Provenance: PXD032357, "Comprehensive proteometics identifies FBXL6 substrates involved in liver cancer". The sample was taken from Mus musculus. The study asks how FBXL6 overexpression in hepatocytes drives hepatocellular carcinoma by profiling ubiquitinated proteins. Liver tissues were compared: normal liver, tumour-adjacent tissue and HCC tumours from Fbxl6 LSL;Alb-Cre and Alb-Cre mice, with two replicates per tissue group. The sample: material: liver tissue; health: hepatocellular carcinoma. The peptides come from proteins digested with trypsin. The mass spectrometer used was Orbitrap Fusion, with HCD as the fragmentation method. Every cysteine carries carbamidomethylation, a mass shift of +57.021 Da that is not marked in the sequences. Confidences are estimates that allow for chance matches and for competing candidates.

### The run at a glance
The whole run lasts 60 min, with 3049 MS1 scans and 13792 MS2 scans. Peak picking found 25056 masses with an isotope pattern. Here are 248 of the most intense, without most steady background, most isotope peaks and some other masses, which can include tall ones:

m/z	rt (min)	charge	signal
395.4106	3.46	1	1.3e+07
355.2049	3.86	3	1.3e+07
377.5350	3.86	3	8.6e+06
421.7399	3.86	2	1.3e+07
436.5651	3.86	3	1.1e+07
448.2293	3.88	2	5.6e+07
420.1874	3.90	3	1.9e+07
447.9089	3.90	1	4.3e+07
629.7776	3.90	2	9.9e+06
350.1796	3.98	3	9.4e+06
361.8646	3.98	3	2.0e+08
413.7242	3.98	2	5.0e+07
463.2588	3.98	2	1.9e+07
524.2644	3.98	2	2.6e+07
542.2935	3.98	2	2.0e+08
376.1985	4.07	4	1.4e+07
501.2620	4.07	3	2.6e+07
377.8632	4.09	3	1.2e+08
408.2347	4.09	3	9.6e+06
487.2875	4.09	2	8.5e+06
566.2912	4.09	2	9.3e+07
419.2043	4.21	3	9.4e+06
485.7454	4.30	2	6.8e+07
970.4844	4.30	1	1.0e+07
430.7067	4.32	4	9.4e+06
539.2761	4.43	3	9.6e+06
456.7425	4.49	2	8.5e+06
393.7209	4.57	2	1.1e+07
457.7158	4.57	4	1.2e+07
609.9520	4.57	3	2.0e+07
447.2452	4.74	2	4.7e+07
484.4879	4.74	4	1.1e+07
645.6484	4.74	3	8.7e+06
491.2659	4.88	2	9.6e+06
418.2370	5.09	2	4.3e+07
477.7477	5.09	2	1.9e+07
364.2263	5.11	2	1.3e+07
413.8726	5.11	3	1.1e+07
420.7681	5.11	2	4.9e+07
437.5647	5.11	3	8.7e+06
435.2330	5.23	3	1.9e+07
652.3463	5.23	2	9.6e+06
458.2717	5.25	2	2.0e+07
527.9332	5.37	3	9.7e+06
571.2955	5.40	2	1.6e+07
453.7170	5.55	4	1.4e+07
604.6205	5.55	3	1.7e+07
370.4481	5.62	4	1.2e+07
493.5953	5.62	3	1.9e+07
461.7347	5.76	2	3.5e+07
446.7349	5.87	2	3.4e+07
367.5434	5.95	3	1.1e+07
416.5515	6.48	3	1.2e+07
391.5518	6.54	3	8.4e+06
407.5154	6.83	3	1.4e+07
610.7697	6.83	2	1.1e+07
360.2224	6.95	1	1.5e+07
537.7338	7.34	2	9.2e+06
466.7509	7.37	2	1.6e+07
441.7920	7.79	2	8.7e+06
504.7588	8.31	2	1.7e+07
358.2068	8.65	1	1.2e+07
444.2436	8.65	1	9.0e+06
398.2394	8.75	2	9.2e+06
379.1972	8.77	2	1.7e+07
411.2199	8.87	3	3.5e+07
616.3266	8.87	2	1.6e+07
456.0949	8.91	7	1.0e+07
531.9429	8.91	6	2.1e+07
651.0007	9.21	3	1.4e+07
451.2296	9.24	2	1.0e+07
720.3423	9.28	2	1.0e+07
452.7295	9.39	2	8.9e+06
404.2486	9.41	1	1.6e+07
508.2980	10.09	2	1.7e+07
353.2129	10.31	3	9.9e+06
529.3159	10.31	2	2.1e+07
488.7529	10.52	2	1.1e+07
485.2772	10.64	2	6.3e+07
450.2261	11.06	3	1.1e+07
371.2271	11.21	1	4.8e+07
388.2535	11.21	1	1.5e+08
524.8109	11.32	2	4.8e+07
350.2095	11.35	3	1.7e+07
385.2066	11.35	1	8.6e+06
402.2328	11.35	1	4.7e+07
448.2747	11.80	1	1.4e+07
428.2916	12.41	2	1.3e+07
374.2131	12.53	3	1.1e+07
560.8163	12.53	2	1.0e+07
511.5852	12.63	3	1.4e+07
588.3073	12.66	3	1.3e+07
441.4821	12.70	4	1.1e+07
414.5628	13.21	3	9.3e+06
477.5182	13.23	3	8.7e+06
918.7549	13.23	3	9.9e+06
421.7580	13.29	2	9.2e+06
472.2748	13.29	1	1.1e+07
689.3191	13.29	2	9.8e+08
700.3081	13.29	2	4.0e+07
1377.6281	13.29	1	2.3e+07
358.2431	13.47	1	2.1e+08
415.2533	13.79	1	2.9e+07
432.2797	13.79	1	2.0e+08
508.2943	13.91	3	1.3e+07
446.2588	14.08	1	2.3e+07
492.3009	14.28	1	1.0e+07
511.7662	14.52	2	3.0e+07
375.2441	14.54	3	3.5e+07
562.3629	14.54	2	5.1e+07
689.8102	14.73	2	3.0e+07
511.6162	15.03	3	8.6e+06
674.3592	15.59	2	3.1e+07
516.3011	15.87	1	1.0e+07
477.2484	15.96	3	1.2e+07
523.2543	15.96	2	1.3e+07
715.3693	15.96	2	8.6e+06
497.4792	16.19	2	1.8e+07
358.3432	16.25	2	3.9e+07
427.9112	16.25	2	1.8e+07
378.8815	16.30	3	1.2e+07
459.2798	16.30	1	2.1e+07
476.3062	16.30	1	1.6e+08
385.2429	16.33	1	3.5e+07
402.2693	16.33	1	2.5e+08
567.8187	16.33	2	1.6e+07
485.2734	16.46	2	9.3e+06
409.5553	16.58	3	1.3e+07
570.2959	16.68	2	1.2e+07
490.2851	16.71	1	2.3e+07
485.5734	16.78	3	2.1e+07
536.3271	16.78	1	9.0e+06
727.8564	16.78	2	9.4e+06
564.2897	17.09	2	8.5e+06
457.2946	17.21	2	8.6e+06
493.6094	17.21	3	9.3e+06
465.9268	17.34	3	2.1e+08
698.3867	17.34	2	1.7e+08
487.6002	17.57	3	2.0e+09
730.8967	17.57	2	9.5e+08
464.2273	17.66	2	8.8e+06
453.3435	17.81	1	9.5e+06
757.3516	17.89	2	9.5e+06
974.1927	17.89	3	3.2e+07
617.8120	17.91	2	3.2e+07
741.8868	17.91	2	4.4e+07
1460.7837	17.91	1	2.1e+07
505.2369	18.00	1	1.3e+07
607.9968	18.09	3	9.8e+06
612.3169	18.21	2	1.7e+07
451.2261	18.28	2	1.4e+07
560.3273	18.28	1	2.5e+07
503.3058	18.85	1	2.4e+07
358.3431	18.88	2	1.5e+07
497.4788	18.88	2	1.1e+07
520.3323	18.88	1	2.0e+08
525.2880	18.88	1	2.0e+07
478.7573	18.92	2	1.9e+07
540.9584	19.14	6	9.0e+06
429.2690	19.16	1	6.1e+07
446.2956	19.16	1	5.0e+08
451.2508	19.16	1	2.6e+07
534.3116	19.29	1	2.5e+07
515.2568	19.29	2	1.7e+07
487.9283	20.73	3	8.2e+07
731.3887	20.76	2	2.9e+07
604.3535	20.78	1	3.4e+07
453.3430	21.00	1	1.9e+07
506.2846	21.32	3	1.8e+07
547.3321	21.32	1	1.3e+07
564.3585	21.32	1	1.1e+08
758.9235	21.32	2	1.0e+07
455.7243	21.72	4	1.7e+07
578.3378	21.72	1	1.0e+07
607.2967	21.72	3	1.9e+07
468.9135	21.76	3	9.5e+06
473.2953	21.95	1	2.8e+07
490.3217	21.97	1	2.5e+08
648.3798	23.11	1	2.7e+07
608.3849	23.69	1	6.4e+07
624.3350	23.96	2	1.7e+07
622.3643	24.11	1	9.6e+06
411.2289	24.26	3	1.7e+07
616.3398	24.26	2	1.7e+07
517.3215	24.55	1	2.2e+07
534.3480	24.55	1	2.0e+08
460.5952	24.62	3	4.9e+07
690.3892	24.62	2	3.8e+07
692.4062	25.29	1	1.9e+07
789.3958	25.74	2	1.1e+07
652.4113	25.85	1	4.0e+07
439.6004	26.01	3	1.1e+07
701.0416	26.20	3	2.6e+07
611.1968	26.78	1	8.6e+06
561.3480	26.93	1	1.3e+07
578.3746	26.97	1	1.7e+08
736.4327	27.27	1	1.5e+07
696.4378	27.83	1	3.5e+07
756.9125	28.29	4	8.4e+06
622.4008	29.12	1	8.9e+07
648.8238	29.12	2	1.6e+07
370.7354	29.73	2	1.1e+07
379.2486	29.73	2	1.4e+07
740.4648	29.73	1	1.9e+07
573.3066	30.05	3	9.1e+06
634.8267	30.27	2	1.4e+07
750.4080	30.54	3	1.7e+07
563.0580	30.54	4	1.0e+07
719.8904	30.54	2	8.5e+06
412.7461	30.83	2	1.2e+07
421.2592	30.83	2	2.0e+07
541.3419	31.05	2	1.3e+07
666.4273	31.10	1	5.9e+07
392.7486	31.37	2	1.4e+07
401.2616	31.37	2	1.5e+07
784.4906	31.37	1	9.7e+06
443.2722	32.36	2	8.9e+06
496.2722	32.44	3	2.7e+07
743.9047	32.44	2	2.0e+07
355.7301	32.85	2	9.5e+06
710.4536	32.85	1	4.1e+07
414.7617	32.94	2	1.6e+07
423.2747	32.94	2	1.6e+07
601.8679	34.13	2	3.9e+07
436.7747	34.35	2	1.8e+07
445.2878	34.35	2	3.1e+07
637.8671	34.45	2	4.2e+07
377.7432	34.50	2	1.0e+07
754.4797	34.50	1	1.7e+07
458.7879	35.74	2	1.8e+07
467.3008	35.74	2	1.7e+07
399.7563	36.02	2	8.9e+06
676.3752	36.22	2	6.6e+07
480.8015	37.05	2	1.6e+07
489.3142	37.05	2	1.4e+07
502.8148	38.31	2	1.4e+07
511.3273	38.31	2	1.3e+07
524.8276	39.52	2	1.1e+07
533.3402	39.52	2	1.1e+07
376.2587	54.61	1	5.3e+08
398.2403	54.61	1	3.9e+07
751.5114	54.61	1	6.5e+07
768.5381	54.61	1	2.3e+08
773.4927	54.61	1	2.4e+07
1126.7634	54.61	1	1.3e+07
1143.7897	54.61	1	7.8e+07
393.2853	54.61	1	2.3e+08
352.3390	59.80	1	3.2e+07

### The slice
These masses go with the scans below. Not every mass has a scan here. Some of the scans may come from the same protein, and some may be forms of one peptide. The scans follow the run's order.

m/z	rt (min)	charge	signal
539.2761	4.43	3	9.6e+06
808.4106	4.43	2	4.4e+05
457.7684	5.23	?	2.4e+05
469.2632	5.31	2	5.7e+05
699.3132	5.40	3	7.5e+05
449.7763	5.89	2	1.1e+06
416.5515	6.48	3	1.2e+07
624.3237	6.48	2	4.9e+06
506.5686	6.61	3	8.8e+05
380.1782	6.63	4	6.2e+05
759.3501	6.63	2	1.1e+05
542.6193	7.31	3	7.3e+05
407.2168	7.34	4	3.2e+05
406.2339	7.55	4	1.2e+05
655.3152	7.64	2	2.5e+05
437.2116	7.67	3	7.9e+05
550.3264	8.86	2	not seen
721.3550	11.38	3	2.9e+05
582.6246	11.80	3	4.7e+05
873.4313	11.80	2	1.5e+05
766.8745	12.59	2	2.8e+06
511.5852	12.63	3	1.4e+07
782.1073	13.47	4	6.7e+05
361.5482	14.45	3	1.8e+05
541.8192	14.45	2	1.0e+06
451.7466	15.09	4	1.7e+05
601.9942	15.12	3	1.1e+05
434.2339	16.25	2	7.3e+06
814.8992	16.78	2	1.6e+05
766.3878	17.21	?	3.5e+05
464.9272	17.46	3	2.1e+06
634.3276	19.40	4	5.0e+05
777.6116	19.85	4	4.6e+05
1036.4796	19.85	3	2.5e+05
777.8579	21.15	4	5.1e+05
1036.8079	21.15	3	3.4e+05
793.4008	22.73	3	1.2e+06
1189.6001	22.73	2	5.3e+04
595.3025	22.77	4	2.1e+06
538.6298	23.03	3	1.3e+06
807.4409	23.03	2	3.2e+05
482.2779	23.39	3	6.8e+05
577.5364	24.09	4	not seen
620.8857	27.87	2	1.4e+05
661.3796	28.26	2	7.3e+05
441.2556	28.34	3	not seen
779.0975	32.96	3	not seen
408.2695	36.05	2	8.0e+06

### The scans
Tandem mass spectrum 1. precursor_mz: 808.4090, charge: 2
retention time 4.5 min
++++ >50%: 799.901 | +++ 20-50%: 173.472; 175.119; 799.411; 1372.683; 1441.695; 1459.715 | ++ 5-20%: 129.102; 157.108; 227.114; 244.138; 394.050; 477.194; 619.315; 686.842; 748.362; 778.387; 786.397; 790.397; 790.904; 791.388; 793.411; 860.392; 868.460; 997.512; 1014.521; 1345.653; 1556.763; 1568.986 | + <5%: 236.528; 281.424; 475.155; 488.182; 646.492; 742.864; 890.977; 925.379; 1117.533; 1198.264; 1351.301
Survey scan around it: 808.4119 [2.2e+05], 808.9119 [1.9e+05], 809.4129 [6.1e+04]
Ions assigned: y_1 (175.119), y_4 (619.315), y_5 (748.362), y_13 (1372.683), y_13++ (686.842), y_14 (1459.715), b_2 (244.138), b_10 (868.460), b_11 (997.512), b_14 (1441.695), y_1-H2O (157.108), b_2-NH3 (227.114), p-H2O++ (799.411), p-NH3++ (799.901)
Best match: RSPGTGAGLAEK[GG]SDR
Match confidence: good
Protein: Gap junction beta-1 protein (Gjb1, P28230)

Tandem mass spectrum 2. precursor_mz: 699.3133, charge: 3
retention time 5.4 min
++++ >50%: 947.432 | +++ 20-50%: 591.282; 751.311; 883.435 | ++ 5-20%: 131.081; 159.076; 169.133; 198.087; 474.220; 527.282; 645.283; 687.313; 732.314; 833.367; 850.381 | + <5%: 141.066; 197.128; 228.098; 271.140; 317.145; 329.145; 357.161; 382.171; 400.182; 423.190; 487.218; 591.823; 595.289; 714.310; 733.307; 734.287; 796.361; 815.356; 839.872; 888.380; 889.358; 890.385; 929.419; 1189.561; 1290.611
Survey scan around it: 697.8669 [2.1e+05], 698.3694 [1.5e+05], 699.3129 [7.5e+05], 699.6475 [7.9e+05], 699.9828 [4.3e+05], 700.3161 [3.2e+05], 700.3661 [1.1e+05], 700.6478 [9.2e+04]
Ions assigned: y_3 (423.190), y_5 (591.282), y_6 (751.311), y_7 (850.381), y_8 (947.432), y_8++ (474.220), y_9 (1189.561), y_9++ (595.289), y_10 (1290.611), y_13++ (796.361), y_14++ (839.872), b_2 (159.076), b_4 (317.145), y_5-CH4SO (527.282), y_6-CH4SO (687.313), y_6-H2O (733.307), y_6-NH3 (734.287), y_8-CH4SO (883.435), y_8-H2O (929.419), b_2-H2O (141.066), b_3-H2O (198.087), b_5-H2O (400.182), b_6-H2O (487.218), b_10-H2O (889.358), a_2 (131.081), int. PV-CO (169.133), int. PV (197.128), int. PVC (357.161)
Best match: ASGTTSN[Deamidated]GETK[GG]PVCPAM[Oxidation]EK
Match confidence: good
Protein: Sodium- and chloride-dependent GABA transporter 2 (Slc6a13, P31649)

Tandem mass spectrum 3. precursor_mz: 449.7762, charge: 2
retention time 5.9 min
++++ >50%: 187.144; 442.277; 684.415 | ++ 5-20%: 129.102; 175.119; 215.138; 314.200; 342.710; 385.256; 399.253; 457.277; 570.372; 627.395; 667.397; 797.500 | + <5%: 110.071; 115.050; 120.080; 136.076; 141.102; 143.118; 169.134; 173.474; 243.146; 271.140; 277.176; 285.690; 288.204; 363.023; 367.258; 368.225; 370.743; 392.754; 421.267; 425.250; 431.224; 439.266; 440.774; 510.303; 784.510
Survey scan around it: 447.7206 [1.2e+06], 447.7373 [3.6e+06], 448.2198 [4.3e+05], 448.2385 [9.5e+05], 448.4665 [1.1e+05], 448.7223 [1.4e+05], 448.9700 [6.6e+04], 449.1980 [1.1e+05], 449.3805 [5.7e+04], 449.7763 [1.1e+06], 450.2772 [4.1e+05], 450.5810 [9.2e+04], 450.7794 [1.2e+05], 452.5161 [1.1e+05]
Ions assigned: y_1 (175.119), y_2 (288.204), y_3 (385.256), y_4 (442.277), y_5 (684.415), y_5++ (342.710), y_6 (797.500), y_6++ (399.253), b_2 (215.138), b_3 (457.277), y_3-NH3 (368.225), y_4-NH3 (425.250), b_3-H2O (439.266), a_2 (187.144), p-H2O++ (440.774), int. LK[GG]GP (510.303)
Best match: TLK[GG]GPLR
Match confidence: firm
Protein: Sodium- and chloride-dependent GABA transporter 2 (Slc6a13, P31649)

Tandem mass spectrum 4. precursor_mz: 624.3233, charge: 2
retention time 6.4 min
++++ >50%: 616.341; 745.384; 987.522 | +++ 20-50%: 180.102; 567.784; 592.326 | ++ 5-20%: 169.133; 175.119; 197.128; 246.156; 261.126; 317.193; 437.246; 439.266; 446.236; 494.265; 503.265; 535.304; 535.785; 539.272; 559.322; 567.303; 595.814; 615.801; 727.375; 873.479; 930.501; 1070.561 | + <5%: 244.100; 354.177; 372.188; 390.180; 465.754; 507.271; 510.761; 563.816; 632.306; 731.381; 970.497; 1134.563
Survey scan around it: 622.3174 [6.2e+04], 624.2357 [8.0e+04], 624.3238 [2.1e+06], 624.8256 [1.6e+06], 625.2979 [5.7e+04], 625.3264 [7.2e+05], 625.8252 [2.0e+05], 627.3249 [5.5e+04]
Ions assigned: y_1 (175.119), y_2 (246.156), y_3 (317.193), y_4 (446.236), y_5 (559.322), y_6 (616.341), y_7 (745.384), y_8 (987.522), y_8++ (494.265), y_9 (1134.563), y_9++ (567.784), b_2 (261.126), b_3 (503.265), b_4 (632.306), y_7-H2O (727.375), y_8-NH3 (970.497), y_9-CH4SO (1070.561), y_9-CH4SO++ (535.785), b_2-CH4SO (197.128), b_3-CH4SO (439.266), p-CH4SO++ (592.326), int. K[GG]E-H2O (354.177), int. K[GG]E (372.188), int. M[Oxidation]K[GG] (390.180)
Best match: LM[Oxidation]K[GG]EGLEAAR
Match confidence: firm
Protein: Betaine--homocysteine S-methyltransferase 1 (Bhmt, O35490)

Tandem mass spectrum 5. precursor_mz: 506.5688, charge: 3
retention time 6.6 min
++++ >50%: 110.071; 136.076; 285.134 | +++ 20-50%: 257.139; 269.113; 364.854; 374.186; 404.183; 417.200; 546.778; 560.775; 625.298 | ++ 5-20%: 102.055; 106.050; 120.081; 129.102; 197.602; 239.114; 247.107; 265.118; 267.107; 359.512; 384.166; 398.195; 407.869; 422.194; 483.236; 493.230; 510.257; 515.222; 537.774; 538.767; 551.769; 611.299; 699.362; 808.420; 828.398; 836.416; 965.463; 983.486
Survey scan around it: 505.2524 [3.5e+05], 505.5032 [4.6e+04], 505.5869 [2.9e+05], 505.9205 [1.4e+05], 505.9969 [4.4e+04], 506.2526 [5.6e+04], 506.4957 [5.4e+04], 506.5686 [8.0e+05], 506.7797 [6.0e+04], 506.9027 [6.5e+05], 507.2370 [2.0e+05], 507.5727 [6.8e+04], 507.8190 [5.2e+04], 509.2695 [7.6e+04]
Ions assigned: y_1 (106.050), y_2 (269.113), b_2 (285.134), b_3 (422.194), b_4 (493.230), b_7 (983.486), b_8++ (560.775), b_9++ (625.298), b_3-H2O (404.183), b_7-H2O++ (483.236), b_8-H2O++ (551.769), a_2 (257.139), int. TH (239.114), int. HE (267.107), int. FTHE (515.222), imm(E) (102.055), imm(H) (110.071), imm(F) (120.081), imm(Y) (136.076)
Best match: HFHAK[GG]FTHEYS
Match confidence: firm
Protein: Alanine aminotransferase 1 (Gpt, Q8QZR5)

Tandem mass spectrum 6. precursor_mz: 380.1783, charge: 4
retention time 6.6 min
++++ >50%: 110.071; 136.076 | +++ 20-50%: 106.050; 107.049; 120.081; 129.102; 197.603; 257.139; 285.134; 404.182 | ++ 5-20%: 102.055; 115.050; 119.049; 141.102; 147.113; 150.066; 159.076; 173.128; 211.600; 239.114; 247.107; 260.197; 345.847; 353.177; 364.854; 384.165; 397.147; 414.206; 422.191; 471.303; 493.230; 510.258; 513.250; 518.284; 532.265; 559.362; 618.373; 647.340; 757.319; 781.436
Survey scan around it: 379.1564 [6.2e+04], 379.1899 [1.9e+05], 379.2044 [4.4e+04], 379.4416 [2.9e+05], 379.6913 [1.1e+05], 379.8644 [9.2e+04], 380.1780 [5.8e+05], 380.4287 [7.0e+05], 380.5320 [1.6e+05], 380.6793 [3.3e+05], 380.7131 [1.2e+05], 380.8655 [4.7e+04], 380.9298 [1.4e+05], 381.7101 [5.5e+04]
The same neutral mass as scan 5, at another charge and at about the same time. Shared peaks include that scan's b_2, b_3, b_4 and y_1.
Ions assigned: y_1 (106.050), b_2 (285.134), b_3 (422.191), b_3++ (211.600), b_4 (493.230), b_3-H2O (404.182), a_2 (257.139), int. TH (239.114), imm(E) (102.055), imm(H) (110.071), imm(F) (120.081), imm(Y) (136.076)
Best match: HFHAK[GG]FTHEYS
Match confidence: good
Protein: Alanine aminotransferase 1 (Gpt, Q8QZR5)

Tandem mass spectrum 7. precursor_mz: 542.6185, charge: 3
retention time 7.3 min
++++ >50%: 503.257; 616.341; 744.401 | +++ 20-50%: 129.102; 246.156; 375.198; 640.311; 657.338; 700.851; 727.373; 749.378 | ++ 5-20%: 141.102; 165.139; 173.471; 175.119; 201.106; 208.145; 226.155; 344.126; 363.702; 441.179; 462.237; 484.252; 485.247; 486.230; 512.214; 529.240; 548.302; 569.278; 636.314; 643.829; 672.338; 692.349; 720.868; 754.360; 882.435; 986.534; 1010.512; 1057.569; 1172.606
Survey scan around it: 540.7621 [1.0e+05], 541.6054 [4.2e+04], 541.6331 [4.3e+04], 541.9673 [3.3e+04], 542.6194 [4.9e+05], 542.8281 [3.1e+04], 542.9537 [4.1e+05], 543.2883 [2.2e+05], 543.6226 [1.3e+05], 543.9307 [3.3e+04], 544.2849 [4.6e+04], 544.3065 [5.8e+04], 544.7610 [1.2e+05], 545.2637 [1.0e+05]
Ions assigned: y_1 (175.119), y_2 (246.156), y_3 (375.198), y_4 (503.257), y_5 (616.341), y_6 (744.401), y_7 (986.534), y_8 (1057.569), y_9 (1172.606), y_11++ (700.851), y_12++ (749.378), b_2 (226.155), b_5 (569.278), b_6 (640.311), b_8 (1010.512), y_4-H2O (485.247), y_4-NH3 (486.230), y_6-NH3 (727.373), y_6-H2O++ (363.702), b_2-H2O (208.145), int. PMD (344.126), int. PPMD (441.179), int. PPMDA (512.214), int. PPMDAK[GG] (754.360)
Best match: KPPMDAK[GG]QIQEAR
Match confidence: firm
Protein: Glutathione S-transferase A1 (Gsta1, P13745)

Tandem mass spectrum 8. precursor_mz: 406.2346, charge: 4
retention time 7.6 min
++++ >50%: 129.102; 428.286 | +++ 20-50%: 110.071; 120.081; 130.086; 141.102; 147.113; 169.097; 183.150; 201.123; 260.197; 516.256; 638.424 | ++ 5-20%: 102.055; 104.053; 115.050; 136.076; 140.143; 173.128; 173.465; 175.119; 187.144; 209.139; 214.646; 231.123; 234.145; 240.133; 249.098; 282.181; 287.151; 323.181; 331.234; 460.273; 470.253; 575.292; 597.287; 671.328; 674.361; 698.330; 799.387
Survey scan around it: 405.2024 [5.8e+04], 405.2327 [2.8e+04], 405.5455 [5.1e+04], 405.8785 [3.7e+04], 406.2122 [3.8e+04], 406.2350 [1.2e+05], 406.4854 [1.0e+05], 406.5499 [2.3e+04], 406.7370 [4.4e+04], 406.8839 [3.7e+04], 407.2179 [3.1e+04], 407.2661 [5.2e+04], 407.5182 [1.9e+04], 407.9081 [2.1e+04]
Ions assigned: y_1 (147.113), y_2 (260.197), y_3 (331.234), y_4 (428.286), y_4++ (214.646), y_6 (638.424), y_1-H2O (129.102), y_1-NH3 (130.086), int. IPA (282.181), imm(H) (110.071), imm(F) (120.081)
Best match: K[GG]HFNSQKPIPAIK
Match confidence: tentative
Runners-up: KHFNSQK[GG]PIPAIK (tentative)
Protein: Dihydropyrimidine dehydrogenase [NADP(+)] (Dpyd, Q8CHR6)

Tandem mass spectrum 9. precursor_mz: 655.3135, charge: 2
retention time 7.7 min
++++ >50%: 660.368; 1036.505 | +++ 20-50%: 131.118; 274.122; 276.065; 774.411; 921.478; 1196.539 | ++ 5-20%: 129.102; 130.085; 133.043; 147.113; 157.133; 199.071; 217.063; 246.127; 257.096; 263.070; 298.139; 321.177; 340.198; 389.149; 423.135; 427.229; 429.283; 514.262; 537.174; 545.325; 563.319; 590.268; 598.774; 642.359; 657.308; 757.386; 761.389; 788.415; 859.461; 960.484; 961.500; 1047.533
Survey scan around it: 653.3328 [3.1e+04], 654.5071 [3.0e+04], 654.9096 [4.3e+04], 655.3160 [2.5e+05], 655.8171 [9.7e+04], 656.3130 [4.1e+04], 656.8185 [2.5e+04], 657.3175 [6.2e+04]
Ions assigned: y_1 (147.113), y_3 (321.177), y_4 (563.319), y_5 (660.368), y_6 (774.411), y_7 (921.478), y_8 (1036.505), y_9 (1196.539), y_9++ (598.774), b_2 (274.122), b_3 (389.149), y_1-H2O (129.102), y_1-NH3 (130.085), y_5-H2O (642.359), y_6-NH3 (757.386), a_2 (246.127), int. CD (276.065), int. PK[GG] (340.198), int. CDF (423.135), int. PK[GG]S (427.229), int. PK[GG]SS (514.262), int. CDFN (537.174), imm(C(cam)) (133.043)
Best match: LCDFNPK[GG]SSK
Match confidence: firm
Protein: Clathrin light chain A (Clta, O08585) (or a close relative)

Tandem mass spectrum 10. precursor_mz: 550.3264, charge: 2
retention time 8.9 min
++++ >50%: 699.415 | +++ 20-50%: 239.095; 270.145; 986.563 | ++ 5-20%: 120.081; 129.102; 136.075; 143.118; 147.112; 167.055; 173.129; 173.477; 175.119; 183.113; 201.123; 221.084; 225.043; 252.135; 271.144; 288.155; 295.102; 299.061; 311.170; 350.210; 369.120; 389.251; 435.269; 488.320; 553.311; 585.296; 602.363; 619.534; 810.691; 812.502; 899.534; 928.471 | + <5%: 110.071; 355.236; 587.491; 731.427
Ions assigned: y_1 (147.112), y_2 (389.251), y_3 (488.320), y_4 (602.363), y_5 (699.415), y_5++ (350.210), y_6 (812.502), y_7 (899.534), y_8 (986.563), b_2 (201.123), b_3 (288.155), y_1-H2O (129.102), b_2-H2O (183.113), b_3-H2O (270.145), a_2 (173.129), int. PNV (311.170), int. PNVK[GG] (553.311)
Best match: ISSLPNVK[GG]K
Match confidence: firm
Protein: Glutathione S-transferase A1 (Gsta1, P13745) (or a close relative)

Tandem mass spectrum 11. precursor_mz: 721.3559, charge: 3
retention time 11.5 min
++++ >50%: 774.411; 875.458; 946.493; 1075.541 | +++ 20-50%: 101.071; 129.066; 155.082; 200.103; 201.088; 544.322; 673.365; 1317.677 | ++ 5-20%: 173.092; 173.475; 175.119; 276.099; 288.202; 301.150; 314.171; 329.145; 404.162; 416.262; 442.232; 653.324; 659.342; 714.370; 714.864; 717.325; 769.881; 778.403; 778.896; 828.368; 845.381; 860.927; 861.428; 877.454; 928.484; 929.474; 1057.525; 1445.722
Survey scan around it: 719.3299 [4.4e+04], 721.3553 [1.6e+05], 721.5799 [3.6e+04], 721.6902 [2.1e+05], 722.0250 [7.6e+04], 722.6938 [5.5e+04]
Ions assigned: y_1 (175.119), y_2 (288.202), y_3 (416.262), y_4 (544.322), y_5 (673.365), y_6 (774.411), y_7 (875.458), y_8 (946.493), y_9 (1075.541), y_10 (1317.677), y_10++ (659.342), y_11 (1445.722), y_13++ (860.927), b_2 (129.066), b_3 (200.103), b_4 (329.145), b_5 (442.232), b_7 (717.325), b_8 (845.381), y_8-H2O (928.484), y_8-NH3 (929.474), y_9-H2O (1057.525), y_11-H2O++ (714.370), y_11-NH3++ (714.864), y_12-H2O++ (778.403), y_12-NH3++ (778.896), b_7-CH4SO (653.324), b_8-NH3 (828.368), a_2 (101.071), a_4 (301.150), int. AT-H2O (155.082), int. AT (173.092), int. AE (201.088), int. M[Oxidation]Q (276.099), int. AEL (314.171), int. M[Oxidation]QQ (404.162), y_13++ isotope (861.428)
Best match: GAAELM[Oxidation]QQK[GG]EATTEQQLR
Match confidence: firm
Protein: Betaine--homocysteine S-methyltransferase 1 (Bhmt, O35490)

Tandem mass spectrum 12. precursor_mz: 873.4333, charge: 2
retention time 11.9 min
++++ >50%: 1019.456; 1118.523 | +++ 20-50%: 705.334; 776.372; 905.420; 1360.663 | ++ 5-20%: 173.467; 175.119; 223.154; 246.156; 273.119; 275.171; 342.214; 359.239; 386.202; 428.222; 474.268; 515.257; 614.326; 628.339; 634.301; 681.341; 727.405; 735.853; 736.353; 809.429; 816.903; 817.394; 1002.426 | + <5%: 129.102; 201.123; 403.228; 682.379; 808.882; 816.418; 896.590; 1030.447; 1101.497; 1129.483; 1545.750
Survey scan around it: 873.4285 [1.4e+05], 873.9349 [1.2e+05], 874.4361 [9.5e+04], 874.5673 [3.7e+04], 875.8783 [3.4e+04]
Ions assigned: y_1 (175.119), y_2 (246.156), y_3 (359.239), y_4 (474.268), y_5 (634.301), y_6 (705.334), y_7 (776.372), y_8 (905.420), y_9 (1019.456), y_10 (1118.523), y_11 (1360.663), y_13 (1545.750), y_14++ (816.903), b_2 (201.123), b_4 (386.202), b_5 (628.339), b_6 (727.405), y_3-NH3 (342.214), y_9-NH3 (1002.426), y_10-NH3 (1101.497), y_12-H2O++ (735.853), y_12-NH3++ (736.353), int. SGQ (273.119), int. GQK[GG] (428.222), int. SGQK[GG] (515.257)
Best match: ISGQK[GG]VNEAACDIAR
Match confidence: firm
Protein: Betaine--homocysteine S-methyltransferase 1 (Bhmt, O35490)

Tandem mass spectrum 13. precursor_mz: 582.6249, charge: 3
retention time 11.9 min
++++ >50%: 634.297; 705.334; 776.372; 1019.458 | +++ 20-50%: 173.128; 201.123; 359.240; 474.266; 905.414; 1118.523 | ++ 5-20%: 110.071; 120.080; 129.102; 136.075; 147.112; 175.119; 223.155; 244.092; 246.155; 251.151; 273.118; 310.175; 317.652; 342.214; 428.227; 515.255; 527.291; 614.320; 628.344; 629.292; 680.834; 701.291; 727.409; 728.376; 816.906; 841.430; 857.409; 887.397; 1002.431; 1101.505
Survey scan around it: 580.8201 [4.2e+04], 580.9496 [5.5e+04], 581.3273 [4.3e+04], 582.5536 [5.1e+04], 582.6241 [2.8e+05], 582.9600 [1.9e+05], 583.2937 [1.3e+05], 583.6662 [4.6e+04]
Same neutral mass as scan 12, in a different charge state and at about the same time. The peaks in common include scan 12's y_3, y_4, y_5, y_6, y_7, y_8, y_9 and y_10.
Ions assigned: y_1 (175.119), y_2 (246.155), y_3 (359.240), y_4 (474.266), y_5 (634.297), y_5++ (317.652), y_6 (705.334), y_7 (776.372), y_8 (905.414), y_9 (1019.458), y_10 (1118.523), y_11++ (680.834), b_2 (201.123), b_5 (628.344), b_6 (727.409), y_3-NH3 (342.214), y_8-H2O (887.397), y_9-NH3 (1002.431), y_10-NH3 (1101.505), a_2 (173.128), int. NE (244.092), int. SGQ (273.118), int. GQK[GG] (428.227), int. SGQK[GG] (515.255), int. GQK[GG]V (527.291)
Best match: ISGQK[GG]VNEAACDIAR
Match confidence: firm
Protein: Betaine--homocysteine S-methyltransferase 1 (Bhmt, O35490)

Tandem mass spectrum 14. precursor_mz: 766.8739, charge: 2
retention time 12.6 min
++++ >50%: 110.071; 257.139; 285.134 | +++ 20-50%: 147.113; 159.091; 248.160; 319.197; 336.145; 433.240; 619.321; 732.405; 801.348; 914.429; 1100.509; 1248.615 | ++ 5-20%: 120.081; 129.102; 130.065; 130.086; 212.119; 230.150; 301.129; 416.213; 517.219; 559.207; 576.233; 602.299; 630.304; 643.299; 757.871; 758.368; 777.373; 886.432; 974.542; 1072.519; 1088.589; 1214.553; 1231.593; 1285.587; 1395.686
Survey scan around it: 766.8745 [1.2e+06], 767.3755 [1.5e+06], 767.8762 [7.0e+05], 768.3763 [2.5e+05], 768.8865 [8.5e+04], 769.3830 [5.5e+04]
Ions assigned: y_1 (147.113), y_2 (248.160), y_3 (319.197), y_4 (433.240), y_5 (619.321), y_6 (732.405), y_7 (974.542), y_8 (1088.589), y_9 (1248.615), y_10 (1395.686), b_2 (285.134), b_4 (559.207), b_5 (801.348), b_6 (914.429), b_7 (1100.509), b_8 (1214.553), b_9 (1285.587), b_9++ (643.299), y_1-H2O (129.102), y_1-NH3 (130.086), y_2-H2O (230.150), y_4-NH3 (416.213), y_5-NH3 (602.299), y_9-NH3 (1231.593), a_2 (257.139), a_6 (886.432), a_7 (1072.519), p-H2O++ (757.871), p-NH3++ (758.368), int. WN (301.129), int. CNK[GG] (517.219), int. CNK[GG]L (630.304), imm(H) (110.071), imm(F) (120.081), imm(W) (159.091)
Best match: HFCNK[GG]LWNATK
Match confidence: firm
Protein: Valine--tRNA ligase (Vars1, Q9Z1Q9)

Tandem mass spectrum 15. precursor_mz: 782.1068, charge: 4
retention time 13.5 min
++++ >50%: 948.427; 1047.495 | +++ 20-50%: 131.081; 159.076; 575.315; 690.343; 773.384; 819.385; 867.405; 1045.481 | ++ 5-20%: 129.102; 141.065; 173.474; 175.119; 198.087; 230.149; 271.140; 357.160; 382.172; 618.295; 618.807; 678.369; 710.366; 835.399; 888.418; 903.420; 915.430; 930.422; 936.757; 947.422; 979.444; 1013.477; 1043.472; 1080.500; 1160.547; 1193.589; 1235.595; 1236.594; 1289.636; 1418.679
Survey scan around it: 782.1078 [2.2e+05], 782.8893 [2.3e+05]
Ions assigned: y_1 (175.119), y_5 (575.315), y_6 (690.343), y_7 (819.385), y_8 (948.427), y_9 (1047.495), y_10 (1289.636), y_11 (1418.679), y_14++ (867.405), y_15++ (947.422), y_17++ (1045.481), y_24+++ (936.757), b_2 (159.076), y_8-H2O (930.422), y_17-CH4SO++ (1013.477), b_2-H2O (141.065), b_3-H2O (198.087), a_2 (131.081), int. TK (230.149), int. PVC (357.160), int. M[Oxidation]EK[GG]V (618.295)
Best match: ASGTTSN[Deamidated]GETKPVCPAM[Oxidation]EK[GG]VEEDGTLER via the M+1 peak
Match confidence: good
Protein: Sodium- and chloride-dependent GABA transporter 2 (Slc6a13, P31649)

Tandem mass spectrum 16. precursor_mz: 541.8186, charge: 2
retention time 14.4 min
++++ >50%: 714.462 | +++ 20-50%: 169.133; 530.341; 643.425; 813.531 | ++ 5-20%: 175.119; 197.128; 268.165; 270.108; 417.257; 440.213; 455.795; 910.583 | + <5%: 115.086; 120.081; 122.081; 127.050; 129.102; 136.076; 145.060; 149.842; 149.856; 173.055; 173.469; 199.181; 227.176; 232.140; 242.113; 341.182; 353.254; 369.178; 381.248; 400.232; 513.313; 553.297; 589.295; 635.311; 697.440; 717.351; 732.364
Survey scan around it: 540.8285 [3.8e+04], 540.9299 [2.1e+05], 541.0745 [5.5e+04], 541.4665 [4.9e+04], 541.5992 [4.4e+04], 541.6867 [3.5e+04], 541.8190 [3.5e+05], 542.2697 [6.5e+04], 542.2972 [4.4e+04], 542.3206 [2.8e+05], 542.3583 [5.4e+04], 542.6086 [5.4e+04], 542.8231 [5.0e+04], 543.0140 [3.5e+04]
Ions assigned: y_1 (175.119), y_2 (417.257), y_3 (530.341), y_4 (643.425), y_5 (714.462), y_6 (813.531), y_7 (910.583), y_7++ (455.795), y_8++ (513.313), b_2 (173.055), b_3 (270.108), b_4 (369.178), b_5 (440.213), b_6 (553.297), y_2-NH3 (400.232), y_5-NH3 (697.440), a_2 (145.060), a_3 (242.113), a_4 (341.182), int. PV-CO (169.133), int. PV (197.128), int. IL-CO (199.181), int. IL (227.176), int. PVA (268.165), int. PVAI (381.248)
Best match: GDPVAILK[GG]R
Match confidence: firm
Protein: Ribosome-binding protein 1 (Rrbp1, Q99PL5)

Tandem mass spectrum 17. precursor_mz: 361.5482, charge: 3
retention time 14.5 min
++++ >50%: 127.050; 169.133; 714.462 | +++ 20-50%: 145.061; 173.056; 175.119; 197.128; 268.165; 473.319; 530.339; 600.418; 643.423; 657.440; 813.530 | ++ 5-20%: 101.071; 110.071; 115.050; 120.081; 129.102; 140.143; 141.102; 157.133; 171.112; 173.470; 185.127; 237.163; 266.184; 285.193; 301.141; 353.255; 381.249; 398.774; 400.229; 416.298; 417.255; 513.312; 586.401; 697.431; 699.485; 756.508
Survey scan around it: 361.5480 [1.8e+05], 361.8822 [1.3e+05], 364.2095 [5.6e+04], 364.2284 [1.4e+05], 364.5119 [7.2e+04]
Same neutral mass as scan 16, in a different charge state and at about the same time. The peaks in common include scan 16's b_2, y_1, y_2, y_3, y_4, y_5, y_6 and y_8++.
Ions assigned: y_1 (175.119), y_2 (417.255), y_3 (530.339), y_4 (643.423), y_5 (714.462), y_6 (813.530), y_8++ (513.312), b_2 (173.056), y_2-NH3 (400.229), y_5-NH3 (697.431), a_2 (145.061), int. PVA (268.165), int. PVAI (381.249)
Best match: GDPVAILK[GG]R
Match confidence: firm
Protein: Ribosome-binding protein 1 (Rrbp1, Q99PL5)

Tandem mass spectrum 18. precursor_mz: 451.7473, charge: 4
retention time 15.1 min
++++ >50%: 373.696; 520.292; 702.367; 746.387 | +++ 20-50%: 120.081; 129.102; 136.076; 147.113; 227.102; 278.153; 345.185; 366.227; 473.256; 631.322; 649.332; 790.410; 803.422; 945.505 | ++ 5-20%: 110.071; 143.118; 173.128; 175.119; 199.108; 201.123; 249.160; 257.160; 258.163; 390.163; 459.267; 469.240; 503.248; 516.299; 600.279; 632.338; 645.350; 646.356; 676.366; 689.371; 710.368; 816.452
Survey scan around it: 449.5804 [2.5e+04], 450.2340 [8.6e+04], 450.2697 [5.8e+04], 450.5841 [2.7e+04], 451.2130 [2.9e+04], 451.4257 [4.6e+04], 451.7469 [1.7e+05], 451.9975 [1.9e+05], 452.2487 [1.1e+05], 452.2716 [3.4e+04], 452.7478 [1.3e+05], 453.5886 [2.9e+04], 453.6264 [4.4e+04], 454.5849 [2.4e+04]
Ions assigned: y_1 (147.113), y_2 (278.153), y_3 (520.292), y_4 (649.332), y_5 (746.387), y_5++ (373.696), b_2++ (129.102), b_5 (646.356), b_8 (945.505), b_8++ (473.256), y_4-H2O (631.322), int. PE-CO (199.108), int. PE (227.102), int. PEY (390.163), int. PEK[GG] (469.240), int. PEYL (503.248), int. PEK[GG]M (600.279), imm(Y) (136.076)
Best match: KKPEYLEGLPEK[GG]MK
Match confidence: firm
Protein: Glutathione S-transferase Mu 2 (Gstm2, P15626)

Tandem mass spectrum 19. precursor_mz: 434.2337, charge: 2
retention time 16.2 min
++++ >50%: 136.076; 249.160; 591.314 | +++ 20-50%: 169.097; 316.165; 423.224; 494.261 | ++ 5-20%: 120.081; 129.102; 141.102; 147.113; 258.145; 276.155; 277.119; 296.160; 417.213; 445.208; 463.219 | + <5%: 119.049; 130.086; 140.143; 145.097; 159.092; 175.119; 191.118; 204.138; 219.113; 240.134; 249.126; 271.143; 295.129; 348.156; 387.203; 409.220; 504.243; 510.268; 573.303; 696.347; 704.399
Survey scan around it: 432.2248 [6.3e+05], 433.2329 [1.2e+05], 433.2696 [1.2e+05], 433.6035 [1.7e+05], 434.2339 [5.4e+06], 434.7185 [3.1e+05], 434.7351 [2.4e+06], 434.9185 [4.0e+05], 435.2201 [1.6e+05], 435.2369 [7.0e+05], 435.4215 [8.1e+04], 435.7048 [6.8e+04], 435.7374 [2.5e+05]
Ions assigned: y_1 (147.113), y_2 (276.155), y_3 (423.224), y_4 (494.261), y_5 (591.314), y_5++ (296.160), y_6 (704.399), y_1-H2O (129.102), y_1-NH3 (130.086), y_2-H2O (258.145), y_5-H2O (573.303), a_2 (249.160), int. PA-CO (141.102), int. PA (169.097), int. AF-CO (191.118), int. AF (219.113), int. FE (277.119), int. PAF (316.165), int. AFE (348.156), int. PAFE (445.208), imm(F) (120.081), imm(Y) (136.076)
Best match: YLPAFEK
Match confidence: firm
Protein: Glutathione S-transferase A1 (Gsta1, P13745) (or a close relative)

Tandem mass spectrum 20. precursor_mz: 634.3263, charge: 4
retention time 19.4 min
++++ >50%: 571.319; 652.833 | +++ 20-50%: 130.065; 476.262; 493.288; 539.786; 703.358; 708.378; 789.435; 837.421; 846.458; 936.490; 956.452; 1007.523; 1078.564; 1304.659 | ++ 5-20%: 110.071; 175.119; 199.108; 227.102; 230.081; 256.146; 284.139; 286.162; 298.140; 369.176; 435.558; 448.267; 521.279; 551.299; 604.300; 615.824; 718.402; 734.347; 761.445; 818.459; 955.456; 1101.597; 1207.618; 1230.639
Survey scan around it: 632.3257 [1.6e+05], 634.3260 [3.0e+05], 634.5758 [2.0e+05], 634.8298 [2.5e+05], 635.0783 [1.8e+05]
Ions assigned: y_1 (175.119), y_5 (571.319), y_5++ (286.162), y_6 (708.378), y_7 (837.421), y_8 (936.490), y_9 (1007.523), y_10 (1078.564), y_10++ (539.786), y_12 (1304.659), y_12++ (652.833), y_12+++ (435.558), y_13++ (703.358), b_4 (476.262), b_5 (718.402), b_6 (789.435), b_7 (846.458), b_10 (1230.639), b_10++ (615.824), a_4 (448.267), a_6 (761.445), a_7 (818.459), int. TP (199.108), int. PE (227.102), int. PW-CO (256.146), int. PW (284.139), int. PEA (298.140), int. PEAA (369.176), imm(H) (110.071)
Best match: RGYVK[GG]AGPWTPEAAVEHPEAVR
Match confidence: firm
Protein: Betaine--homocysteine S-methyltransferase 1 (Bhmt, O35490)

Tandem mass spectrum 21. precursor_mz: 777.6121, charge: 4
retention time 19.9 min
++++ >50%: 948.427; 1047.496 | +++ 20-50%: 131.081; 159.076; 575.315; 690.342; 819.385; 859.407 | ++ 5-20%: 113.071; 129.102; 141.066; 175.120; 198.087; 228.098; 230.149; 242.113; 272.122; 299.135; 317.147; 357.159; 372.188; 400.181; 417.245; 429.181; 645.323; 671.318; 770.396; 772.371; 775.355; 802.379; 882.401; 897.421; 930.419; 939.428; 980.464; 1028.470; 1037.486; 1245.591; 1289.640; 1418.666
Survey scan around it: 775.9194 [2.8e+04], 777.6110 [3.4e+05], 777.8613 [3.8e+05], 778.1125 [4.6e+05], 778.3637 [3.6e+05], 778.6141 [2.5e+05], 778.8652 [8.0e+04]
Ions assigned: y_1 (175.120), y_3 (417.245), y_5 (575.315), y_6 (690.342), y_7 (819.385), y_8 (948.427), y_9 (1047.496), y_10 (1289.640), y_10++ (645.323), y_11 (1418.666), y_12++ (775.355), y_14++ (859.407), y_15++ (939.428), y_17++ (1037.486), y_23+++ (897.421), b_2 (159.076), b_4 (317.147), y_8-H2O (930.419), y_13-NH3++ (802.379), y_17-H2O++ (1028.470), b_2-H2O (141.066), b_3-H2O (198.087), b_4-H2O (299.135), b_5-H2O (400.181), a_2 (131.081), int. TK (230.149), int. PVC (357.159), int. EK[GG] (372.188), int. PAME (429.181), int. PAMEK[GG] (671.318)
Best match: ASGTTSNGETKPVCPAMEK[GG]VEEDGTLER
Match confidence: firm
Protein: Sodium- and chloride-dependent GABA transporter 2 (Slc6a13, P31649)

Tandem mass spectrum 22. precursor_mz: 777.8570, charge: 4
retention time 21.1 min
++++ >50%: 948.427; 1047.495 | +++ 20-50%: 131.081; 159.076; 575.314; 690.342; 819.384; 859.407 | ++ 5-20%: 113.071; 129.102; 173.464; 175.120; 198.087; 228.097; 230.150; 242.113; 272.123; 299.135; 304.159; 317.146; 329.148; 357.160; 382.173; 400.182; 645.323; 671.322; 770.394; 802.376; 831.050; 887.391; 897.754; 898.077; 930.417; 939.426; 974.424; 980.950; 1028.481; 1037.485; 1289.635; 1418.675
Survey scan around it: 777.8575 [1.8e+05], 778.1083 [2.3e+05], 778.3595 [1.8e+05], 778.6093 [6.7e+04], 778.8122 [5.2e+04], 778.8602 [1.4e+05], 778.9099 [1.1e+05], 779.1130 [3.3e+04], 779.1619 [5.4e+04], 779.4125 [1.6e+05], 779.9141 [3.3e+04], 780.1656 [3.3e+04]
Against scan 21, the neutral mass is about 0.98 Da heavier. Shared peaks include that scan's y_8, y_9, y_10, y_10++, y_11, y_14++, y_15++ and y_17++. Shifted by that mass, divided by the ion's charge: that scan's y_23+++ to 897.754.
Ions assigned: y_1 (175.120), y_2 (304.159), y_5 (575.314), y_6 (690.342), y_7 (819.384), y_8 (948.427), y_9 (1047.495), y_10 (1289.635), y_10++ (645.323), y_11 (1418.675), y_14++ (859.407), y_15++ (939.426), y_17++ (1037.485), y_23+++ (897.754), b_2 (159.076), b_4 (317.146), y_8-H2O (930.417), y_17-H2O++ (1028.481), b_3-H2O (198.087), b_4-H2O (299.135), b_5-H2O (400.182), a_2 (131.081), int. TK (230.150), int. PVC (357.160), int. PAMEK[GG] (671.322)
Best match: ASGTTSN[Deamidated]GETKPVCPAMEK[GG]VEEDGTLER
Match confidence: good
Protein: Sodium- and chloride-dependent GABA transporter 2 (Slc6a13, P31649)

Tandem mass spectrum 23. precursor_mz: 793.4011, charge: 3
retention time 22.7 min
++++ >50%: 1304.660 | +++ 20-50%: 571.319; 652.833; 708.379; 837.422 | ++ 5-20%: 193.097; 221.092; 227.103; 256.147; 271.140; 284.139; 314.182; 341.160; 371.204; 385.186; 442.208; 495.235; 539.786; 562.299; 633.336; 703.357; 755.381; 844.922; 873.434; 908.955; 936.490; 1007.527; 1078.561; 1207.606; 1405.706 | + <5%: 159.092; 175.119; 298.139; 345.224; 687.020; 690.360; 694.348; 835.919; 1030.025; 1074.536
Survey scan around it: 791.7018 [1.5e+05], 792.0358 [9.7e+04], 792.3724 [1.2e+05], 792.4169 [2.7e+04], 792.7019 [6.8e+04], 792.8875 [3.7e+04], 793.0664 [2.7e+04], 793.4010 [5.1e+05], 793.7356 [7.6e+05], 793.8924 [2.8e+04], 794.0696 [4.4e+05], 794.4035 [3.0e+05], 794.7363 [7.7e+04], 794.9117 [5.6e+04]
Against scan 20, this peptide measures about 156.09 Da lighter. Shared peaks include scan 20's y_7, y_8, y_9, y_10, y_10++, y_12, y_12++ and y_13++. Shifted by that mass: that scan's b_5 to 562.299 (b_4 here), b_6 to 633.336 (b_5 here), b_7 to 690.360 (b_6 here), b_10 to 1074.536 (b_9 here).
Ions assigned: y_1 (175.119), y_3 (345.224), y_5 (571.319), y_6 (708.379), y_7 (837.422), y_8 (936.490), y_9 (1007.527), y_10 (1078.561), y_10++ (539.786), y_11 (1207.606), y_12 (1304.660), y_12++ (652.833), y_13 (1405.706), y_13++ (703.357), y_15++ (844.922), y_16++ (873.434), y_17++ (908.955), y_18++ (1030.025), y_18+++ (687.020), b_2 (221.092), b_4 (562.299), b_5 (633.336), b_6 (690.360), b_9 (1074.536), b_15++ (835.919), y_13-H2O++ (694.348), a_2 (193.097), int. PE (227.103), int. PW-CO (256.147), int. PW (284.139), int. PEA (298.139), int. K[GG]A (314.182), int. GPW (341.160), int. K[GG]AG (371.204), int. PWT (385.186), int. GPWT (442.208), imm(W) (159.092)
Best match: GYVK[GG]AGPWTPEAAVEHPEAVR
Match confidence: firm
Protein: Betaine--homocysteine S-methyltransferase 1 (Bhmt, O35490)

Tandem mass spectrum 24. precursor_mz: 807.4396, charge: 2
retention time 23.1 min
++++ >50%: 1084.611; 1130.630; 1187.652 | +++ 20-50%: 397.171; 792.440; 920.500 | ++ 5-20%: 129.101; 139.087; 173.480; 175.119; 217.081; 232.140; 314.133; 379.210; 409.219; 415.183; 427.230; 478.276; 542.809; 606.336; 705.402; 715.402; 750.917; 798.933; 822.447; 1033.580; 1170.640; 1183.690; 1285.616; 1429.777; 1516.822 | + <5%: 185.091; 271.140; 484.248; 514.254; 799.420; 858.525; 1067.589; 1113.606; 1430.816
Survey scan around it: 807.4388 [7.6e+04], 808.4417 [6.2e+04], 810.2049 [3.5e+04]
Ions assigned: y_1 (175.119), y_2 (232.140), y_3 (379.210), y_4 (478.276), y_5 (606.336), y_6 (705.402), y_7 (792.440), y_8 (920.500), y_9 (1033.580), y_10 (1130.630), y_11 (1187.652), y_12 (1429.777), y_12++ (715.402), y_13 (1516.822), b_2 (185.091), b_3 (427.230), b_4 (484.248), b_7 (822.447), y_10-NH3 (1113.606), y_11-NH3 (1170.640), b_3-H2O (409.219), p-NH3++ (798.933)
Best match: PSK[GG]GPLQSVQVFGR
Match confidence: firm
Protein: Small ribosomal subunit protein uS9 (Rps16, P14131)

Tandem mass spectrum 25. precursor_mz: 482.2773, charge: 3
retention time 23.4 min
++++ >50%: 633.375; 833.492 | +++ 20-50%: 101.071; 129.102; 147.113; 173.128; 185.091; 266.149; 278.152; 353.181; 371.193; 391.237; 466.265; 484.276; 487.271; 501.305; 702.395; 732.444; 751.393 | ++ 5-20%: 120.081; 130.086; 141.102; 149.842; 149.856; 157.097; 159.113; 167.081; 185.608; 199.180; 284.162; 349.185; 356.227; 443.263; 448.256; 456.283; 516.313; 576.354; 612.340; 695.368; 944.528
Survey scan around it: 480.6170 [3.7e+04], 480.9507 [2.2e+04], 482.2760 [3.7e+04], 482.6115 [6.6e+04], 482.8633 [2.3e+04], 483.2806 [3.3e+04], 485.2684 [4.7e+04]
Ions assigned: y_1 (147.113), y_2 (278.152), y_3 (391.237), y_4 (633.375), y_5 (732.444), y_6 (833.492), b_2 (185.091), b_3 (284.162), b_4 (371.193), b_5 (484.276), b_6 (612.340), y_1-H2O (129.102), y_1-NH3 (130.086), y_7-NH3 (944.528), b_2-H2O (167.081), b_3-H2O (266.149), b_4-H2O (353.181), b_5-H2O (466.265), b_7-H2O (695.368), a_2 (157.097), a_5 (456.283), int. K[GG]L (356.227), int. TVK[GG] (443.263), int. K[GG]LM (487.271), imm(Q) (101.071)
Best match: PSVSLQTVK[GG]LMK
Match confidence: firm
Protein: Betaine--homocysteine S-methyltransferase 1 (Bhmt, O35490)

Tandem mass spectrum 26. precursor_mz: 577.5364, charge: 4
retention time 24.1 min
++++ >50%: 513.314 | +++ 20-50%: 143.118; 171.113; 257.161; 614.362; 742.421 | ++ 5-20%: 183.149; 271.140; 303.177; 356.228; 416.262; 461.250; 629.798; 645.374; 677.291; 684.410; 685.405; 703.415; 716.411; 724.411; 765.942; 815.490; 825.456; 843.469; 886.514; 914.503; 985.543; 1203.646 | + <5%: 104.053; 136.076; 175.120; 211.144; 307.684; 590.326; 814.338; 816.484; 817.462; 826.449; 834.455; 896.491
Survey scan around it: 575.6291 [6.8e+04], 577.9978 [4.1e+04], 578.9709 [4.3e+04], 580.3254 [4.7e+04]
Ions assigned: y_6 (677.291), y_7 (814.338), y_11++ (629.798), b_2 (356.228), b_4 (590.326), b_5 (703.415), b_6 (834.455), b_7++ (461.250), b_5-H2O (685.405), imm(M) (104.053), imm(Y) (136.076)
Best match: LK[GG]AYLMSQPLAYHTPDCGK
Match confidence: good
Protein: Betaine--homocysteine S-methyltransferase 1 (Bhmt, O35490)

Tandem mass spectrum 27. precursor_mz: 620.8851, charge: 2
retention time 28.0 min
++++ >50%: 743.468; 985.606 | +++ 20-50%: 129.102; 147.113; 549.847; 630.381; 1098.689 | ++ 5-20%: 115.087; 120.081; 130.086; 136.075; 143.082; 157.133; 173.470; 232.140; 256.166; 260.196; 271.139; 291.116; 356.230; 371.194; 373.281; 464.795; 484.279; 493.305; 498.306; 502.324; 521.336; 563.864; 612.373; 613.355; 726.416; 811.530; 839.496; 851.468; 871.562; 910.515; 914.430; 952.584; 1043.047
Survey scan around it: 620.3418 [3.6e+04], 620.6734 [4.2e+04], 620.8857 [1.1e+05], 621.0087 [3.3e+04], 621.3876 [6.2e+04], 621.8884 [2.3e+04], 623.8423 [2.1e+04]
Ions assigned: y_1 (147.113), y_2 (260.196), y_3 (373.281), y_4 (502.324), y_5 (630.381), y_6 (743.468), y_7 (985.606), y_7++ (493.305), y_8 (1098.689), y_8++ (549.847), b_2 (143.082), b_3 (256.166), b_4 (498.306), y_1-H2O (129.102), y_1-NH3 (130.086), y_5-NH3 (613.355), b_7-NH3 (851.468), a_2 (115.087), p-NH3++ (612.373), int. IK[GG] (356.230), int. LQE (371.194), int. LQEL (484.279)
Best match: AAIK[GG]LQELLK
Match confidence: firm
Protein: Ribosome-binding protein 1 (Rrbp1, Q99PL5)

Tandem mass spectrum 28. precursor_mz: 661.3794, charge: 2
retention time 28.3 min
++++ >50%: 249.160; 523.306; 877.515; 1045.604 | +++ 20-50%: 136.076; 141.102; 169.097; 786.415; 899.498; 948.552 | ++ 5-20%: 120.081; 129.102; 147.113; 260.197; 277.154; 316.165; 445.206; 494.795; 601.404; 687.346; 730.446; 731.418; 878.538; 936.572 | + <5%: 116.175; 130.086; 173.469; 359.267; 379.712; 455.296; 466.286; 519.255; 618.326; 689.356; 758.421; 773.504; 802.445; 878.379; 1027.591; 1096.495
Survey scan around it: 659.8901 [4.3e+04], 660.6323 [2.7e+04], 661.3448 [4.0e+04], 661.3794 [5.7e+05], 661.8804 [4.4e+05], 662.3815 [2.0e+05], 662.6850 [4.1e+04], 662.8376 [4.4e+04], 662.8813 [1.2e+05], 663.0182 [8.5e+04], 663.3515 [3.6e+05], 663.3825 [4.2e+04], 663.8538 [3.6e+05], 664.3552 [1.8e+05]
Against scan 19, this peptide measures about 454.29 Da heavier. The peaks in common include that scan's y_1. Shifted by that mass, divided by the ion's charge: that scan's y_2 to 730.446 (y_5 here), y_3 to 877.515 (y_6 here), y_4 to 948.552 (y_7 here), y_5 to 1045.604 (y_8 here), y_5++ to 523.306 (y_8++ here).
Ions assigned: y_1 (147.113), y_2 (260.197), y_3 (359.267), y_4 (601.404), y_5 (730.446), y_6 (877.515), y_7 (948.552), y_8 (1045.604), y_8++ (523.306), b_2 (277.154), y_1-H2O (129.102), y_1-NH3 (130.086), y_8-H2O (1027.591), a_2 (249.160), int. PA-CO (141.102), int. PA (169.097), int. PAF (316.165), int. PAFE (445.206), int. K[GG]VL (455.296), int. FEK[GG] (519.255), int. FEK[GG]V (618.326), int. PAFEK[GG] (687.346), int. PAFEK[GG]V (786.415), imm(F) (120.081), imm(Y) (136.076)
Best match: YLPAFEK[GG]VLK
Match confidence: firm
Protein: Glutathione S-transferase A1 (Gsta1, P13745) (or a close relative)

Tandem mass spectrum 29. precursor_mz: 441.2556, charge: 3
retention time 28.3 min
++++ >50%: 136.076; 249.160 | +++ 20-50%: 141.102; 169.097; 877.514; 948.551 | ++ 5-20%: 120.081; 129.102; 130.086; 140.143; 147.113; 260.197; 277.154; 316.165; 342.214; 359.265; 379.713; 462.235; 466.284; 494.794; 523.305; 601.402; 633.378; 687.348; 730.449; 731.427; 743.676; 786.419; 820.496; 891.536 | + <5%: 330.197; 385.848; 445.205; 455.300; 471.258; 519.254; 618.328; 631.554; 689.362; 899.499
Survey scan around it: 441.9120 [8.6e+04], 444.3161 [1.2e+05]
Same neutral mass as scan 28, in a different charge state and at about the same time. Recurring here: that scan's y_1, y_2, y_3, y_4, y_5, y_6, y_7 and y_8++.
Ions assigned: y_1 (147.113), y_2 (260.197), y_3 (359.265), y_4 (601.402), y_5 (730.449), y_6 (877.514), y_7 (948.551), y_8++ (523.305), b_2 (277.154), y_1-H2O (129.102), y_1-NH3 (130.086), a_2 (249.160), int. PA-CO (141.102), int. PA (169.097), int. PAF (316.165), int. K[GG]V (342.214), int. PAFE (445.205), int. K[GG]VL (455.300), int. EK[GG]V (471.258), int. FEK[GG] (519.254), int. FEK[GG]V (618.328), int. PAFEK[GG] (687.348), int. PAFEK[GG]V (786.419), imm(F) (120.081), imm(Y) (136.076)
Best match: YLPAFEK[GG]VLK
Match confidence: firm
Protein: Glutathione S-transferase A1 (Gsta1, P13745) (or a close relative)

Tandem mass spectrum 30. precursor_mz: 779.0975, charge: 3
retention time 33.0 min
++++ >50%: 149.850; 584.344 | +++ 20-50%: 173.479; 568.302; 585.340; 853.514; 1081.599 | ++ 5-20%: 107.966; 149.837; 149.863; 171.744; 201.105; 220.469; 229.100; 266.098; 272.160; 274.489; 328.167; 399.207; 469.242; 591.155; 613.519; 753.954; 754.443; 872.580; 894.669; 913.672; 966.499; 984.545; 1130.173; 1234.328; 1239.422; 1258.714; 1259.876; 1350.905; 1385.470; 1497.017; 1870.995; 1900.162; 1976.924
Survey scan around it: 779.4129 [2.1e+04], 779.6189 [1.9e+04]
Ions assigned: y_6 (584.344), y_8 (754.443), y_9 (853.514), y_10 (984.545), y_11 (1081.599), b_3 (272.160), y_18-H2O++ (966.499), int. VPM (328.167), int. PMVA (399.207), int. PK[GG]E (469.242)
Best match: SAILEATPK[GG]EVPMVAVPPVGSK via the M+1 peak
Match confidence: good
Protein: Ribosome-binding protein 1 (Rrbp1, Q99PL5)

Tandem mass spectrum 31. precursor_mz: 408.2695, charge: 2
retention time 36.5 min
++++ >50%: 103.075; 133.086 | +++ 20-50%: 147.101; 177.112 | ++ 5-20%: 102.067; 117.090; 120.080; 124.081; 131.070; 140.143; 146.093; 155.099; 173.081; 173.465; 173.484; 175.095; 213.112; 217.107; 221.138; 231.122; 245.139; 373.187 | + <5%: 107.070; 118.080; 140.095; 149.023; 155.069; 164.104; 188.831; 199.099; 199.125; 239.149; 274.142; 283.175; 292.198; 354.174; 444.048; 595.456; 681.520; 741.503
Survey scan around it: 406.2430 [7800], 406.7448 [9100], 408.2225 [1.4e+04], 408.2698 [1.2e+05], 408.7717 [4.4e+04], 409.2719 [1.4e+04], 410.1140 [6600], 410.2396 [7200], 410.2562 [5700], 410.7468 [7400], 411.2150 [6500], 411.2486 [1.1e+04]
Ions assigned: nothing assigned
Best match: unknown

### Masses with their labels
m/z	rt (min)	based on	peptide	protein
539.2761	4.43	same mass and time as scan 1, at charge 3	RSPGTGAGLAEK[GG]SDR	Gjb1
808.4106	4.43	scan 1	RSPGTGAGLAEK[GG]SDR	Gjb1
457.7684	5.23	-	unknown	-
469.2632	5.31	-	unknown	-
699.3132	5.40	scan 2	ASGTTSN[Deamidated]GETK[GG]PVCPAM[Oxidation]EK	Slc6a13
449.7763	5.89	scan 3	TLK[GG]GPLR	Slc6a13
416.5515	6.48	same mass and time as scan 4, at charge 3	LM[Oxidation]K[GG]EGLEAAR	Bhmt
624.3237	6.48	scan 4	LM[Oxidation]K[GG]EGLEAAR	Bhmt
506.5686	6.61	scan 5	HFHAK[GG]FTHEYS	Gpt
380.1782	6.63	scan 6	HFHAK[GG]FTHEYS	Gpt
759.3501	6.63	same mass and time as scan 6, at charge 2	HFHAK[GG]FTHEYS	Gpt
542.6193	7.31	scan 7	KPPMDAK[GG]QIQEAR	Gsta1
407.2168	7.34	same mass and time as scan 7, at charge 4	KPPMDAK[GG]QIQEAR	Gsta1
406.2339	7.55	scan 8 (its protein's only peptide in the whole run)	K[GG]HFNSQKPIPAIK (site uncertain)	Dpyd (rests on one peptide)
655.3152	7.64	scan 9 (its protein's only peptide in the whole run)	LCDFNPK[GG]SSK	Clta (or a close relative) (rests on one peptide)
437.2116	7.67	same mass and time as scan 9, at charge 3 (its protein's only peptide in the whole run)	LCDFNPK[GG]SSK	Clta (or a close relative) (rests on one peptide)
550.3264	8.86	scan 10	ISSLPNVK[GG]K	Gsta1 (or a close relative)
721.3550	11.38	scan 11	GAAELM[Oxidation]QQK[GG]EATTEQQLR	Bhmt
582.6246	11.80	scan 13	ISGQK[GG]VNEAACDIAR	Bhmt
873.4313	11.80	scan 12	ISGQK[GG]VNEAACDIAR	Bhmt
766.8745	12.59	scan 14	HFCNK[GG]LWNATK	Vars1
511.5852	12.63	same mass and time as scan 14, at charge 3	HFCNK[GG]LWNATK	Vars1
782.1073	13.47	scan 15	ASGTTSN[Deamidated]GETKPVCPAM[Oxidation]EK[GG]VEEDGTLER via the M+1 peak	Slc6a13
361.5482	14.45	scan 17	GDPVAILK[GG]R	Rrbp1
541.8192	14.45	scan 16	GDPVAILK[GG]R	Rrbp1
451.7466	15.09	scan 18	KKPEYLEGLPEK[GG]MK	Gstm2
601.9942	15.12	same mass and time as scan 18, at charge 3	KKPEYLEGLPEK[GG]MK	Gstm2
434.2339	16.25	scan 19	YLPAFEK	Gsta1 (or a close relative)
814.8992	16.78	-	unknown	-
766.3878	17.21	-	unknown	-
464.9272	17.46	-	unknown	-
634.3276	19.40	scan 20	RGYVK[GG]AGPWTPEAAVEHPEAVR	Bhmt
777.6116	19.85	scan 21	ASGTTSNGETKPVCPAMEK[GG]VEEDGTLER	Slc6a13
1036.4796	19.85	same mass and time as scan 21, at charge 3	ASGTTSNGETKPVCPAMEK[GG]VEEDGTLER	Slc6a13
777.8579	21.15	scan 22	ASGTTSN[Deamidated]GETKPVCPAMEK[GG]VEEDGTLER	Slc6a13
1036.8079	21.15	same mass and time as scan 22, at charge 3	ASGTTSN[Deamidated]GETKPVCPAMEK[GG]VEEDGTLER	Slc6a13
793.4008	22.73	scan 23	GYVK[GG]AGPWTPEAAVEHPEAVR	Bhmt
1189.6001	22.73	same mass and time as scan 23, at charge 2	GYVK[GG]AGPWTPEAAVEHPEAVR	Bhmt
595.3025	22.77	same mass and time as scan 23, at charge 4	GYVK[GG]AGPWTPEAAVEHPEAVR	Bhmt
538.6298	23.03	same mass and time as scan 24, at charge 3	PSK[GG]GPLQSVQVFGR	Rps16
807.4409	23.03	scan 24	PSK[GG]GPLQSVQVFGR	Rps16
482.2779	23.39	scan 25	PSVSLQTVK[GG]LMK	Bhmt
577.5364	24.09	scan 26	LK[GG]AYLMSQPLAYHTPDCGK	Bhmt
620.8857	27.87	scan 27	AAIK[GG]LQELLK	Rrbp1
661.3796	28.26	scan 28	YLPAFEK[GG]VLK	Gsta1 (or a close relative)
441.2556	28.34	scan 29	YLPAFEK[GG]VLK	Gsta1 (or a close relative)
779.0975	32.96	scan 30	SAILEATPK[GG]EVPMVAVPPVGSK via the M+1 peak	Rrbp1
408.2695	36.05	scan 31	probably an ethoxylated polymer, in a series with steps of C2H4O	-

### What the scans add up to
- Scans 2, 3, 15, 21 and 22: 3 peptides of Sodium- and chloride-dependent GABA transporter 2 (Slc6a13, P31649). These scans cover residues 5-32 and 555-561 of its 602 residues.
- Scans 4, 11, 12, 13, 20, 23, 25 and 26: 7 peptides of Betaine--homocysteine S-methyltransferase 1 (Bhmt, O35490). These scans cover residues 36-57, 94-108, 221-258 and 378-395 of its 407 residues.
- Scans 7, 10, 19, 28 and 29: 4 peptides of Glutathione S-transferase A1 (Gsta1, P13745). These scans cover residues 132-141, 188-196 and 205-217 of its 223 residues. 3 of the peptides could also come from a close relative.
- Scans 16, 17, 27 and 30: 3 peptides of Ribosome-binding protein 1 (Rrbp1, Q99PL5). These scans cover residues 167-188, 895-903 and 1561-1570 of its 1605 residues.